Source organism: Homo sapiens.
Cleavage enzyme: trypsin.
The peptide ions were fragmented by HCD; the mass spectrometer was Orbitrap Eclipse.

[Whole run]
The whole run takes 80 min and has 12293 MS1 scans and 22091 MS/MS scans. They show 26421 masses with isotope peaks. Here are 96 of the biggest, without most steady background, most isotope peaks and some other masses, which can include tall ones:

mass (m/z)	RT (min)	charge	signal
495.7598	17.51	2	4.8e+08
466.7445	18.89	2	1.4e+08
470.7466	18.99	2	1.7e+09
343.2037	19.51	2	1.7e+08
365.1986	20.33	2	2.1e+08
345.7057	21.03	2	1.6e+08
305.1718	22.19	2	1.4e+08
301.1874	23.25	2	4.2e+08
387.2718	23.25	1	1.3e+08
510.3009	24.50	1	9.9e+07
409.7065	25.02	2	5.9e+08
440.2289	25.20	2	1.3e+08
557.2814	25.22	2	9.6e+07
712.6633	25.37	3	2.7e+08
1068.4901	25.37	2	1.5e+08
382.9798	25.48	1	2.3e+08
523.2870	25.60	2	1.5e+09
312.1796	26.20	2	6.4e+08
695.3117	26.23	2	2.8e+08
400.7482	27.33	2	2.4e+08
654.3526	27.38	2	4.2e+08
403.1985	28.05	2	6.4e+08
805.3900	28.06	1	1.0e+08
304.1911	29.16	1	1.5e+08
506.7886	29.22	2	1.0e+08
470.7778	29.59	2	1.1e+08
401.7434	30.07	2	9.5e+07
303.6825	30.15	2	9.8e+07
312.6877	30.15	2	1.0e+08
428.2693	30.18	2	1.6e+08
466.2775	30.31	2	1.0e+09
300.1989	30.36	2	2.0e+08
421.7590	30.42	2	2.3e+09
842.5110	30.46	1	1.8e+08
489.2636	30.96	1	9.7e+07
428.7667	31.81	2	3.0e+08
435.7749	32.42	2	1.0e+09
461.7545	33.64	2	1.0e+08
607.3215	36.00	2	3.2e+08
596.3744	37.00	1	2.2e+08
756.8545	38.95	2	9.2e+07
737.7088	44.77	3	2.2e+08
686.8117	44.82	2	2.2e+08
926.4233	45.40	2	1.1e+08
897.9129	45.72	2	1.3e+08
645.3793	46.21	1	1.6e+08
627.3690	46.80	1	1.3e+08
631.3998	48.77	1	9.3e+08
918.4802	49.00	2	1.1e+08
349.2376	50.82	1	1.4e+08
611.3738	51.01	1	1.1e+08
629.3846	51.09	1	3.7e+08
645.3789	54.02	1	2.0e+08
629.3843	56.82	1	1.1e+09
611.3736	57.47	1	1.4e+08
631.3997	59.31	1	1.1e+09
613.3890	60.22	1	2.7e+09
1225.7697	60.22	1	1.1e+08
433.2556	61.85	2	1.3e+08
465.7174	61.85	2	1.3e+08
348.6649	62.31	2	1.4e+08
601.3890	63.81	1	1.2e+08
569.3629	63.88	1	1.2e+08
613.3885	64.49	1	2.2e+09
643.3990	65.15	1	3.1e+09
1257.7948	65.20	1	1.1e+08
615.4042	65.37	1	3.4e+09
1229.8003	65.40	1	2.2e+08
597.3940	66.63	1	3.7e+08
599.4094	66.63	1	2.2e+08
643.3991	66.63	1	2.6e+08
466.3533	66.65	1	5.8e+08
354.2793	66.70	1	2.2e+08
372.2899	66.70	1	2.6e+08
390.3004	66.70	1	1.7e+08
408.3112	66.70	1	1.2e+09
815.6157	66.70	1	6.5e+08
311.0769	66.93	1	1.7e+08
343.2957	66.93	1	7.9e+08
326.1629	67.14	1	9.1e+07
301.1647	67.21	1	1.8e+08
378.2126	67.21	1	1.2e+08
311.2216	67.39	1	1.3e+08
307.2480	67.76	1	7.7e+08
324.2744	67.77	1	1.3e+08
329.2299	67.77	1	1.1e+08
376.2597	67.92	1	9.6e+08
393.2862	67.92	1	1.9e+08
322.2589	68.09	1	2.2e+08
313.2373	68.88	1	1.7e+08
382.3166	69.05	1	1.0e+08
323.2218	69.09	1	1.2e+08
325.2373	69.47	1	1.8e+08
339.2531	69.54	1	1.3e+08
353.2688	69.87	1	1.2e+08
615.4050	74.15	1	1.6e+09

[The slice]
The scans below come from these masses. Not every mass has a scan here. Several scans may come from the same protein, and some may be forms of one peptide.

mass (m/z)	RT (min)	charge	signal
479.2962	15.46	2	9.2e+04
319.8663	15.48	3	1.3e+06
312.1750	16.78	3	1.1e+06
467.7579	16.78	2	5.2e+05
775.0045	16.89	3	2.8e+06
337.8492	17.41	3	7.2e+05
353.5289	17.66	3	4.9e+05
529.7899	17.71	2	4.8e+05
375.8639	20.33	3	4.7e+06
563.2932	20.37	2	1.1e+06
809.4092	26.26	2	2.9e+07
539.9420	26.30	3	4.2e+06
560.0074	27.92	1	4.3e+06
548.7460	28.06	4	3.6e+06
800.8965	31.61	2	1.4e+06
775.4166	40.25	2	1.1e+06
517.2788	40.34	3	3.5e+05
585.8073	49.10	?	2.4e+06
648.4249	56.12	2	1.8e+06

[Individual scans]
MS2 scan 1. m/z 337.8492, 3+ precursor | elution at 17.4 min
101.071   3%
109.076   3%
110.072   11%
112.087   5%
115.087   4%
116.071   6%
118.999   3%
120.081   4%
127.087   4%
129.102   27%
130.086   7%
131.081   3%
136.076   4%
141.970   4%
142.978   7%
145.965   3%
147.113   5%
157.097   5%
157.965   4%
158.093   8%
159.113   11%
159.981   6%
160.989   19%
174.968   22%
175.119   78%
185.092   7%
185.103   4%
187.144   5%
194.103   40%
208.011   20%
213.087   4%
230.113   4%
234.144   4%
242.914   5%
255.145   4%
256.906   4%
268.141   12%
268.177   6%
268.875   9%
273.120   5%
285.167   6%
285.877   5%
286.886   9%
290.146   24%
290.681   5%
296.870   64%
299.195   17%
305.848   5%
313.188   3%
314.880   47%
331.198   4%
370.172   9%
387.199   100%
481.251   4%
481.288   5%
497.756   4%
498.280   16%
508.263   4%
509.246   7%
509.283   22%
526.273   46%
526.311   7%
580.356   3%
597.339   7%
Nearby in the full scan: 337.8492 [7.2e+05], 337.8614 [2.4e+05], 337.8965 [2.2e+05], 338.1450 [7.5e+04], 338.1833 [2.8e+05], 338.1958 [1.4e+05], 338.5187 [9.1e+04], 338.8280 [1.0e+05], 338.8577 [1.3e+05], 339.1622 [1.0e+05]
Match: QRPSGVPDR (secure)
Peaks accounted for: 101.071 a1, 112.087 immonium R-NH3, 129.102 internal-GV-CO, 157.097 internal-GV, 158.093 y1-NH3, 175.119 y1, 185.092 internal-PS, 194.103 y3(2+), 213.087 internal-PD, 268.141 b2-NH3, 273.120 y2-NH3, 285.167 b2, 290.146 y2, 370.172 y3-NH3, 387.199 y3, 498.280 a5, 508.263 b5-H2O, 509.246 b5-NH3, 526.273 b5

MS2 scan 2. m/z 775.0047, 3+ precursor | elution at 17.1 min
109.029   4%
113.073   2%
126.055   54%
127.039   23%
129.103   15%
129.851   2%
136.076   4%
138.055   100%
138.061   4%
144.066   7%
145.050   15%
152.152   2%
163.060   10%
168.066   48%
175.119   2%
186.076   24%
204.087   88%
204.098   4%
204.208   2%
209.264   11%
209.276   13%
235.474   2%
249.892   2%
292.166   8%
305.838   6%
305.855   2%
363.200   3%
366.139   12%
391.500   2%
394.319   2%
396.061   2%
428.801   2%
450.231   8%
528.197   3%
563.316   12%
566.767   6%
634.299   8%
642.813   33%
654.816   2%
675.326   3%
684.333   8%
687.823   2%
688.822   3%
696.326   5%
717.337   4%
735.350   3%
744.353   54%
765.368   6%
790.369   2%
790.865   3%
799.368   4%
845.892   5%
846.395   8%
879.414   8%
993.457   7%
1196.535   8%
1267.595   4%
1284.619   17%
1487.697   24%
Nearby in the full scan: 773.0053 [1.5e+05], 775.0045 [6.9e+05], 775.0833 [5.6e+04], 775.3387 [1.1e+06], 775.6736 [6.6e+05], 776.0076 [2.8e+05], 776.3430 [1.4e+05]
Match: YKNNSDISSTR carrying about 1038 Da of N-glycan of unsettled composition (probable)
Peaks accounted for: 136.076 immonium Y, 138.055 oxonium HexNAc fragment, 144.066 oxonium HexNAc fragment, 168.066 oxonium HexNAc-2H2O, 175.119 y1, 186.076 oxonium HexNAc-H2O, 204.087 oxonium HexNAc, 292.166 b2, 363.200 y3, 366.139 oxonium HexHexNAc, 450.231 y4, 528.197 oxonium Hex2HexNAc, 563.316 y5, 642.813 Y0(2+), 744.353 Y1(2+), 765.368 y7, 845.892 Y2(2+), 846.395 Y2(2+) iso1, 879.414 y8, 993.457 y9, 1284.619 Y0, 1487.697 Y1

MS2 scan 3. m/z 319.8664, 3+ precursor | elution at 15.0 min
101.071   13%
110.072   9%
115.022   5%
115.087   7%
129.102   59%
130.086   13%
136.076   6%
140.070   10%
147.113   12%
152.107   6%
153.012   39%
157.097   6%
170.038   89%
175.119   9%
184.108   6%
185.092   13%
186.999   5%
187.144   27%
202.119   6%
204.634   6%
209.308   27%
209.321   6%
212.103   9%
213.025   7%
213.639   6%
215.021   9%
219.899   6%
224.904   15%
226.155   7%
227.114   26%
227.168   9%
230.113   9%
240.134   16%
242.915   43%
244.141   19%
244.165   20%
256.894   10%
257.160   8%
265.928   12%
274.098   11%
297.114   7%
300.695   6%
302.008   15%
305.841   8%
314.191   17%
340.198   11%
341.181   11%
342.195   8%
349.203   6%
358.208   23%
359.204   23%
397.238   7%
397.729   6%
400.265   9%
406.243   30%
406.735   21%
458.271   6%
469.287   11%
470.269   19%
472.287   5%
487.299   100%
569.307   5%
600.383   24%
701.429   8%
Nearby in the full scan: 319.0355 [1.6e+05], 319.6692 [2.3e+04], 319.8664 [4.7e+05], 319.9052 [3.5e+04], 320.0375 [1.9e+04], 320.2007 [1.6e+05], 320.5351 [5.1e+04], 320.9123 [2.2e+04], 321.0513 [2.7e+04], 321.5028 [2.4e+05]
Match: KQTISRPK (secure)
Peaks accounted for: 101.071 immonium Q, 129.102 y1-H2O, 130.086 y1-NH3, 147.113 y1, 226.155 y2-H2O, 240.134 b2-NH3, 244.165 y2, 257.160 b2, 300.695 y5(2+), 314.191 p-NH3(3+), 340.198 b3-H2O, 341.181 b3-NH3, 349.203 b6-NH3(2+), 358.208 b3, 397.238 b7-H2O(2+), 397.729 b7-NH3(2+), 400.265 y3, 406.243 b7(2+), 406.735 y7-NH3(2+), 458.271 internal-TISR, 469.287 y4-H2O, 470.269 y4-NH3, 487.299 y4, 600.383 y5, 701.429 y6

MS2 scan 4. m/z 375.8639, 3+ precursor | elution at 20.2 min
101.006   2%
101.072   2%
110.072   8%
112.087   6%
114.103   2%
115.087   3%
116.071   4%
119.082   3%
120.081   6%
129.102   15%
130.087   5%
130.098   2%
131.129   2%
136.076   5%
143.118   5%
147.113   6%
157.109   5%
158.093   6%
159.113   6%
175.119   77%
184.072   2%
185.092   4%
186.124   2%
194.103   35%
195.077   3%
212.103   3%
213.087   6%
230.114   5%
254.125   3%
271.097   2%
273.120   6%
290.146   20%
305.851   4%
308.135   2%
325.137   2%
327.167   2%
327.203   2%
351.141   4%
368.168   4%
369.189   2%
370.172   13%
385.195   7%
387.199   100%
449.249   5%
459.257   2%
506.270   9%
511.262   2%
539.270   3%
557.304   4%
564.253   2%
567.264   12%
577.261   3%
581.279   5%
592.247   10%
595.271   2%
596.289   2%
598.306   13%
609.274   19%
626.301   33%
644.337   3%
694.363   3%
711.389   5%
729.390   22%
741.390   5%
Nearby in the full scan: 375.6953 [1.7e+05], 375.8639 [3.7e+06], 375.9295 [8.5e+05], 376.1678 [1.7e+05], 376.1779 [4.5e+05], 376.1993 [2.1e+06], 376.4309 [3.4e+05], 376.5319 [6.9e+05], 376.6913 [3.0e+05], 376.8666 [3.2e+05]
Match: NNRPSGIPDR (secure)
Peaks accounted for: 112.087 immonium R-NH3, 157.109 y1-H2O, 158.093 y1-NH3, 175.119 y1, 185.092 internal-PS, 194.103 y3(2+), 213.087 internal-PD, 273.120 y2-NH3, 290.146 y2, 368.168 b3-NH3, 369.189 y3-H2O, 370.172 y3-NH3, 385.195 b3, 387.199 y3, 449.249 y8(2+), 506.270 y9(2+), 557.304 y5, 598.306 a6, 609.274 b6-NH3, 626.301 b6, 644.337 y6, 741.390 y7

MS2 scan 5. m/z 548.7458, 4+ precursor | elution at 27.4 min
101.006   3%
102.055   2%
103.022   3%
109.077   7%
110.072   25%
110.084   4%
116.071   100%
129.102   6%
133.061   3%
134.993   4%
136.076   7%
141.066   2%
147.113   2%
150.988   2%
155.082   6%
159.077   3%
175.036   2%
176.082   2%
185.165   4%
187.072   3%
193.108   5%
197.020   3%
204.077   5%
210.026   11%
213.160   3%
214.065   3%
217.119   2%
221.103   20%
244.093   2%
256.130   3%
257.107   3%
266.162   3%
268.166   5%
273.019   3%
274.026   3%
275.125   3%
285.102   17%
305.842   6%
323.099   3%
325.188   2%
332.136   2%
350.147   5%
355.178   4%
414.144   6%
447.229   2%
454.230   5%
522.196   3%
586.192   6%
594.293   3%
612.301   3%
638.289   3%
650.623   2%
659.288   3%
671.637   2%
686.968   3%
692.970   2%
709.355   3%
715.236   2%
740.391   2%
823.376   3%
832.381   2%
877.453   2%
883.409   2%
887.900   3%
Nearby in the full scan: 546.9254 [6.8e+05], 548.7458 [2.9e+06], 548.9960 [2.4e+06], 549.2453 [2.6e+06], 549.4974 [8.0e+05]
Match: M(ox)HEGDEGPGHHHKPGLGEGTP (outside chance) / MH(ox)EGDEGPGHHHKPGLGEGTP (outside chance)
Same sequence; the site is what is uncertain.
Peaks accounted for, assuming the first: 102.055 immonium E, 110.072 immonium H, 116.071 y1, 141.066 internal-GT-H2O, 155.082 internal-GP, 159.077 internal-GT, 187.072 internal-EG, 217.119 y2, 221.103 b2-CH4SO, 244.093 internal-GEG, 256.130 y3-H2O, 257.107 a2, 266.162 internal-HK, 268.166 internal-PGL, 275.125 internal-HH, 285.102 b2, 325.188 internal-PGLG, 350.147 b3-CH4SO, 414.144 b3, 454.230 internal-PGLGE, 522.196 b5-CH4SO, 586.192 b5, 612.301 y7-H2O, 659.288 b19(3+), 692.970 b20(3+), 709.355 y8-H2O, 715.236 b6

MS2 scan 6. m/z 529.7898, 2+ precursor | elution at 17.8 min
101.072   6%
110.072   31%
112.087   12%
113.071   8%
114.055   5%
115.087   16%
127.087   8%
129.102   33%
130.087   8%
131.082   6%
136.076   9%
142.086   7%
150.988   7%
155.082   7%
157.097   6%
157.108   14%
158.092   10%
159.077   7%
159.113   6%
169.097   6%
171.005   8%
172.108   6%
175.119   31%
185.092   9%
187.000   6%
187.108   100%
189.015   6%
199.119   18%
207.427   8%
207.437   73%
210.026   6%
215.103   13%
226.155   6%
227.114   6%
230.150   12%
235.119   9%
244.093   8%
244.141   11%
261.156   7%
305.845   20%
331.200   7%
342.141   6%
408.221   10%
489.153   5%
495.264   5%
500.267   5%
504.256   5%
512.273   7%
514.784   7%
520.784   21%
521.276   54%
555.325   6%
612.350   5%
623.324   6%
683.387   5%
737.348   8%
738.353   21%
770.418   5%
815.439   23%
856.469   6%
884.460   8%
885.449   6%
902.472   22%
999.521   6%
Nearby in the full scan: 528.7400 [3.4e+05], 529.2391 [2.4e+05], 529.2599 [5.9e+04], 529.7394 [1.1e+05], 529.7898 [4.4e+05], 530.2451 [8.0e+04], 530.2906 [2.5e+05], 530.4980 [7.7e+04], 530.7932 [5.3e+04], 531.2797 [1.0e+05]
Match: RSPTLGASNR (secure)
Peaks accounted for: 112.087 immonium R-NH3, 157.108 y1-H2O, 158.092 y1-NH3, 175.119 y1, 227.114 b2-NH3, 244.141 b2, 408.221 y8(2+), 504.256 y5, 520.784 p-H2O(2+), 521.276 p-NH3(2+), 555.325 b5, 612.350 b6, 683.387 b7, 770.418 b8, 815.439 y8, 856.469 a9, 884.460 b9, 885.449 y9-NH3, 902.472 y9

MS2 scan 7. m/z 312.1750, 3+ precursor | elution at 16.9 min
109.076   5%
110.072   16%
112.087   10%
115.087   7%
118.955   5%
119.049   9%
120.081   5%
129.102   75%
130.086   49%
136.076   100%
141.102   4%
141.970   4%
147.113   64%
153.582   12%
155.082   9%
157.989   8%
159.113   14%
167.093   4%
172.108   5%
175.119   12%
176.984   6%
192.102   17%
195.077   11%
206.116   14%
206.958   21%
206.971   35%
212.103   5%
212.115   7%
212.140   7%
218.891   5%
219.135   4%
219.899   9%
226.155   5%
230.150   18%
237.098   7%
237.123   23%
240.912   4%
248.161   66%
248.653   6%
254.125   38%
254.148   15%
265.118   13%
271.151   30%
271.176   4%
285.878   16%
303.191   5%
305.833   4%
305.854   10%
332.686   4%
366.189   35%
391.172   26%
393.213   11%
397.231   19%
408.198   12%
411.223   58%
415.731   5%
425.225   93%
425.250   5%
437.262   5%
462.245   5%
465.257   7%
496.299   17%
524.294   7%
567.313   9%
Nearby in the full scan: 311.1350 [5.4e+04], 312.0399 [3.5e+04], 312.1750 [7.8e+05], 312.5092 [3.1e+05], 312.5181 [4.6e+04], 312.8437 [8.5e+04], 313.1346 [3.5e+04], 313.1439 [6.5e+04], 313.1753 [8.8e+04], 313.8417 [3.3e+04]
Match: NRPGVYTK (secure)
Peaks accounted for: 112.087 immonium R-NH3, 129.102 y1-H2O, 130.086 y1-NH3, 136.076 immonium Y, 147.113 y1, 155.082 internal-PG, 206.116 y3(2+), 230.150 y2-H2O, 237.123 internal-YT-CO, 248.161 y2, 254.125 b2-NH3, 254.148 internal-PGV, 265.118 internal-YT, 271.151 b2, 332.686 y6(2+), 393.213 y3-H2O, 397.231 a4, 408.198 b4-NH3, 411.223 y3, 425.225 b4, 496.299 a5, 524.294 b5, 567.313 y5

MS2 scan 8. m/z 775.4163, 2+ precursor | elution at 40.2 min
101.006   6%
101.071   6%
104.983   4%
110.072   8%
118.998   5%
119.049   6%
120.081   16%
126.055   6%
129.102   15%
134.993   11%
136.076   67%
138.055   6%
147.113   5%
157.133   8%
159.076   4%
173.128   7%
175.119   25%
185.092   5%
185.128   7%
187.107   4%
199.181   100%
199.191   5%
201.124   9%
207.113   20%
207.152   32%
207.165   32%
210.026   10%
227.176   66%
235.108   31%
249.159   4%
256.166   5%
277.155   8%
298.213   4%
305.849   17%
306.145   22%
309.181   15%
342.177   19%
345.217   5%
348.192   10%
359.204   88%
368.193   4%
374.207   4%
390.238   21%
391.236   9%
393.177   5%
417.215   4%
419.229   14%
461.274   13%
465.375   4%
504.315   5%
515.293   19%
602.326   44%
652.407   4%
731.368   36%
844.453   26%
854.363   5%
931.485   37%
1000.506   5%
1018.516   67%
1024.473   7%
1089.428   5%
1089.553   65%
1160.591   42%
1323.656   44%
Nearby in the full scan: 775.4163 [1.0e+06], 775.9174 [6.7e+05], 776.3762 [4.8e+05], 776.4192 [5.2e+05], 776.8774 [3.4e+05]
Match: LIYAASSLQ(deam)SGVPSR (secure)
Peaks accounted for: 136.076 immonium Y, 159.076 internal-AS, 173.128 internal-SL-CO, 175.119 y1, 185.092 internal-PS, 199.181 a2, 201.124 internal-SL, 207.113 internal-YA-CO, 227.176 b2, 235.108 internal-YA, 249.159 internal-IY-CO, 277.155 internal-IY, 306.145 internal-YAA, 342.177 y3-NH3, 348.192 internal-IYA, 359.204 y3, 390.238 b3, 393.177 internal-YAAS, 419.229 internal-IYAA, 461.274 b4, 515.293 y5, 602.326 y6, 731.368 y7, 844.453 y8, 931.485 y9, 1000.506 y10-H2O, 1018.516 y10, 1089.553 y11, 1160.591 y12, 1323.656 y13

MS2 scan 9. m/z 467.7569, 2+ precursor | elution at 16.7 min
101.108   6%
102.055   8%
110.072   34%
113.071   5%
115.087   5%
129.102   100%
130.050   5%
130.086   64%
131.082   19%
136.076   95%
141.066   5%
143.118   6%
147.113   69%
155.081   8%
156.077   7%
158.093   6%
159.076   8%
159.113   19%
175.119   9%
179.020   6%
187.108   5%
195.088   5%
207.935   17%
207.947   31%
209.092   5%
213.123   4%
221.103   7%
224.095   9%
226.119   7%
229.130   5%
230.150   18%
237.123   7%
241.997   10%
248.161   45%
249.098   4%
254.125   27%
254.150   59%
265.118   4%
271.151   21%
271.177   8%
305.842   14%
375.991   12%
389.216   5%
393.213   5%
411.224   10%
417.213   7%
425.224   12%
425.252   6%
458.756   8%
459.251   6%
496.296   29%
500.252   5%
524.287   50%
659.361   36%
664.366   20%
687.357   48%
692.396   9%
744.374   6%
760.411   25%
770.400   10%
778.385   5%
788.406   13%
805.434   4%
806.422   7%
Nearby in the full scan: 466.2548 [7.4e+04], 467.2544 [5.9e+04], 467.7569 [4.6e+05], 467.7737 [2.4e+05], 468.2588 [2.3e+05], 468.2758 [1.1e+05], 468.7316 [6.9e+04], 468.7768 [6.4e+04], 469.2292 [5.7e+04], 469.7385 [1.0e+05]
The same neutral mass as scan 7, at another charge and at about the same time. Recurring here: that scan's b2, b4, y1, y2 and y3.
Match: NRPGVYTK (probable)
Peaks accounted for: 101.108 immonium K, 129.102 y1-H2O, 130.086 y1-NH3, 136.076 immonium Y, 147.113 y1, 155.081 internal-PG, 230.150 y2-H2O, 237.123 internal-YT-CO, 248.161 y2, 254.125 b2-NH3, 254.150 internal-PGV, 265.118 internal-YT, 271.151 b2, 393.213 y3-H2O, 411.224 y3, 417.213 internal-PGVY, 425.224 b4, 458.756 p-H2O(2+), 659.361 a6, 664.366 y6, 687.357 b6, 760.411 a7, 770.400 b7-H2O, 788.406 b7

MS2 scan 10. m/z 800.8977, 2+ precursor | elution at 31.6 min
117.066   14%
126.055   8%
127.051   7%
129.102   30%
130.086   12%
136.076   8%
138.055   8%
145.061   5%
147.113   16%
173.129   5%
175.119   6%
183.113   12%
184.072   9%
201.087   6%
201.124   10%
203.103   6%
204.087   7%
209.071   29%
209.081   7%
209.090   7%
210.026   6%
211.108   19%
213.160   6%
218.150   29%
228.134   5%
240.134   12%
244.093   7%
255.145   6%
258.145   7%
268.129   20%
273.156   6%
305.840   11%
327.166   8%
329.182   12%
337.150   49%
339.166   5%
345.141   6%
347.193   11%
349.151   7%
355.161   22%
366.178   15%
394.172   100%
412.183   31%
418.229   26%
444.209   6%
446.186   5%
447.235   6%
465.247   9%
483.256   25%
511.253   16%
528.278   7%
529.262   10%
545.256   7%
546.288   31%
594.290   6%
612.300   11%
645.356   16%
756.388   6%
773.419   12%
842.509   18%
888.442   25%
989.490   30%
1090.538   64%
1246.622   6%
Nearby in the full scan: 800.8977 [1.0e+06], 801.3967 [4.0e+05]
Match: (pyro)-QVGSGVTTDQVQAEAK (secure)
Peaks accounted for: 117.066 internal-GS-CO, 127.051 internal-GS-H2O, 129.102 y1-H2O, 130.086 y1-NH3, 145.061 internal-GS, 147.113 y1, 183.113 a2, 201.087 internal-AE, 201.124 y2-NH3, 203.103 internal-TT, 211.108 b2, 218.150 y2, 228.134 internal-QV, 240.134 a3, 244.093 internal-DQ, 258.145 internal-GVT, 268.129 b3, 327.166 a4, 329.182 y3-H2O, 337.150 b4-H2O, 345.141 internal-TDQ, 347.193 y3, 355.161 b4, 394.172 b5-H2O, 412.183 b5, 418.229 y4, 444.209 internal-TDQV, 446.186 internal-TTDQ, 483.256 a6, 511.253 b6, 528.278 y5-H2O, 529.262 y5-NH3, 546.288 y5, 594.290 b7-H2O, 612.300 b7, 645.356 y6, 756.388 y7-NH3, 773.419 y7, 888.442 y8, 989.490 y9, 1090.538 y10, 1246.622 y12

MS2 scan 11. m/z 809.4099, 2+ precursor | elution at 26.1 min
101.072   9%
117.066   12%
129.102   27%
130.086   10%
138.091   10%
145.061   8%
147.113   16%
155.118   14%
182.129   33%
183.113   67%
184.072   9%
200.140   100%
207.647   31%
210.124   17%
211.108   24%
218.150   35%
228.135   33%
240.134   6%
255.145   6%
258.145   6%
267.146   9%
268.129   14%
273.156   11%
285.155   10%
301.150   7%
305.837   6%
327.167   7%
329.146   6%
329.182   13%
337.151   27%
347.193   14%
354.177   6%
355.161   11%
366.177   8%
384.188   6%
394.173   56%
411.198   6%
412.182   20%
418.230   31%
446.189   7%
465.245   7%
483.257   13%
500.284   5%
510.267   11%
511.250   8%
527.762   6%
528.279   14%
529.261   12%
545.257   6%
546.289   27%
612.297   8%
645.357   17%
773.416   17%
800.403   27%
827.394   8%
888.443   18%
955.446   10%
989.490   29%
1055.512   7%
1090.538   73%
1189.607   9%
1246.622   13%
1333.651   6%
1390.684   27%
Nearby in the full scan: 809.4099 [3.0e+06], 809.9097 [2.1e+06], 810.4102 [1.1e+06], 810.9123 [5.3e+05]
Against scan 10, this peptide measures about 17.02 Da heavier. The peaks in common include scan 10's y4, y5, y6, y7, y8, y9, y10 and y12. Moved by the same mass: that scan's b2 to 228.135, b3 to 285.155, b6 to 528.279.
Match: QVGSGVTTDQVQAEAK (secure)
Peaks accounted for: 101.072 a1, 117.066 internal-GS-CO, 129.102 y1-H2O, 130.086 y1-NH3, 145.061 internal-GS, 147.113 y1, 200.140 a2, 210.124 b2-H2O, 211.108 b2-NH3, 218.150 y2, 228.135 b2, 240.134 internal-GVT-H2O, 258.145 internal-GVT, 267.146 b3-H2O, 268.129 b3-NH3, 285.155 b3, 301.150 internal-VGSG, 329.146 internal-QAE, 329.182 y3-H2O, 347.193 y3, 354.177 b4-H2O, 355.161 b4-NH3, 411.198 b5-H2O, 412.182 b5-NH3, 418.230 y4, 446.189 internal-TTDQ, 500.284 a6, 510.267 b6-H2O, 511.250 b6-NH3, 528.279 b6, 529.261 y5-NH3, 546.289 y5, 612.297 b7-NH3, 645.357 y6, 773.416 y7, 800.403 p-H2O(2+), 827.394 b9-H2O, 888.443 y8, 955.446 b10-H2O, 989.490 y9, 1090.538 y10, 1189.607 y11, 1246.622 y12, 1333.651 y13, 1390.684 y14

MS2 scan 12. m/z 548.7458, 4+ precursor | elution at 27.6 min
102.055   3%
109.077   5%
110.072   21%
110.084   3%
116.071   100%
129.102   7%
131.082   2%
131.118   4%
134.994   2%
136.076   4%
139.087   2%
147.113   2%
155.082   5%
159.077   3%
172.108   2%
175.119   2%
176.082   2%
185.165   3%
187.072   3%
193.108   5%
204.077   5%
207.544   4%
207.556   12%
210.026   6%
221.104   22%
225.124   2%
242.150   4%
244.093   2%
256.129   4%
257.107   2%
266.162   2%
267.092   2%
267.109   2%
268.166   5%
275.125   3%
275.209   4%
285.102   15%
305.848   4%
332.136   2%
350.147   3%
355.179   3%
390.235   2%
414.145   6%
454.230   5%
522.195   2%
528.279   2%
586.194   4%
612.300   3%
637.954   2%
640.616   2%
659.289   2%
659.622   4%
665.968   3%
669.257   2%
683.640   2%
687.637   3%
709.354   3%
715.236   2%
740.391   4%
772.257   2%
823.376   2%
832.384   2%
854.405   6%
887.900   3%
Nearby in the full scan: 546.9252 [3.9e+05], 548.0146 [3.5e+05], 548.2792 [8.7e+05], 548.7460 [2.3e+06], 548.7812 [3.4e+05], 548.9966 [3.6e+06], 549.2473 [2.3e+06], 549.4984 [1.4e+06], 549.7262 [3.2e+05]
Match: M(ox)HEGDEGPGHHHKPGLGEGTP (outside chance) / MH(ox)EGDEGPGHHHKPGLGEGTP (outside chance)
Same sequence; the site is what is uncertain.
Peaks accounted for, assuming the first: 102.055 immonium E, 110.072 immonium H, 116.071 y1, 131.082 internal-GT-CO, 155.082 internal-GP, 159.077 internal-GT, 187.072 internal-EG, 221.104 b2-CH4SO, 244.093 internal-GEG, 256.129 y3-H2O, 257.107 a2, 266.162 internal-HK, 267.092 b2-H2O, 267.109 internal-HE, 268.166 internal-PGL, 275.125 internal-HH, 285.102 b2, 350.147 b3-CH4SO, 414.145 b3, 454.230 internal-PGLGE, 522.195 b5-CH4SO, 586.194 b5, 612.300 y7-H2O, 659.289 b19(3+), 659.622 b19(3+) iso1, 669.257 b12(2+), 709.354 y8-H2O, 715.236 b6, 772.257 b7

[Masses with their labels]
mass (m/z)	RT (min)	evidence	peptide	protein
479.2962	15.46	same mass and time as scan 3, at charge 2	KQTISRPK	IGHM (or a close relative)
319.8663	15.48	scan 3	KQTISRPK	IGHM (or a close relative)
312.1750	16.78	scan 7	NRPGVYTK	PRSS2 (or a close relative)
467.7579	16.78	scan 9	NRPGVYTK	PRSS2 (or a close relative)
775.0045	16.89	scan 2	YKNNSDISSTR carrying about 1038 Da of N-glycan of unsettled composition	IGHM
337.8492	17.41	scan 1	QRPSGVPDR	IGLV1-47 (or a close relative)
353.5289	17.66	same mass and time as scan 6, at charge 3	RSPTLGASNR	MPO
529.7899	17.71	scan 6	RSPTLGASNR	MPO
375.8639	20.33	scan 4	NNRPSGIPDR	IGLV3-19
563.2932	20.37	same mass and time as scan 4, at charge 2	NNRPSGIPDR	IGLV3-19
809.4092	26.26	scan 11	QVGSGVTTDQVQAEAK	IGHM (or a close relative)
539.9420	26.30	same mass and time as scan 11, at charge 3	QVGSGVTTDQVQAEAK	IGHM (or a close relative)
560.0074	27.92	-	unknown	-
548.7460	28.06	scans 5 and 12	M(ox)HEGDEGPGHHHKPGLGEGTP (only a guess)	S100A9, if the peptide is right
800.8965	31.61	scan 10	(pyro)-QVGSGVTTDQVQAEAK	IGHM (or a close relative)
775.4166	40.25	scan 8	LIYAASSLQ(deam)SGVPSR	IGKV1-6 (or a close relative)
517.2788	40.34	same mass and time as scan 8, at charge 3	LIYAASSLQ(deam)SGVPSR	IGKV1-6 (or a close relative)
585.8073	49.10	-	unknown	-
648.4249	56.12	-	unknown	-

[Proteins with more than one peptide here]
- Scans 2, 3, 10 and 11: 3 peptides of Immunoglobulin heavy constant mu (IGHM, P01871). These scans cover residues 44-54, 154-169 and 315-322 of its 474 residues. 2 of the peptides could also come from a close relative.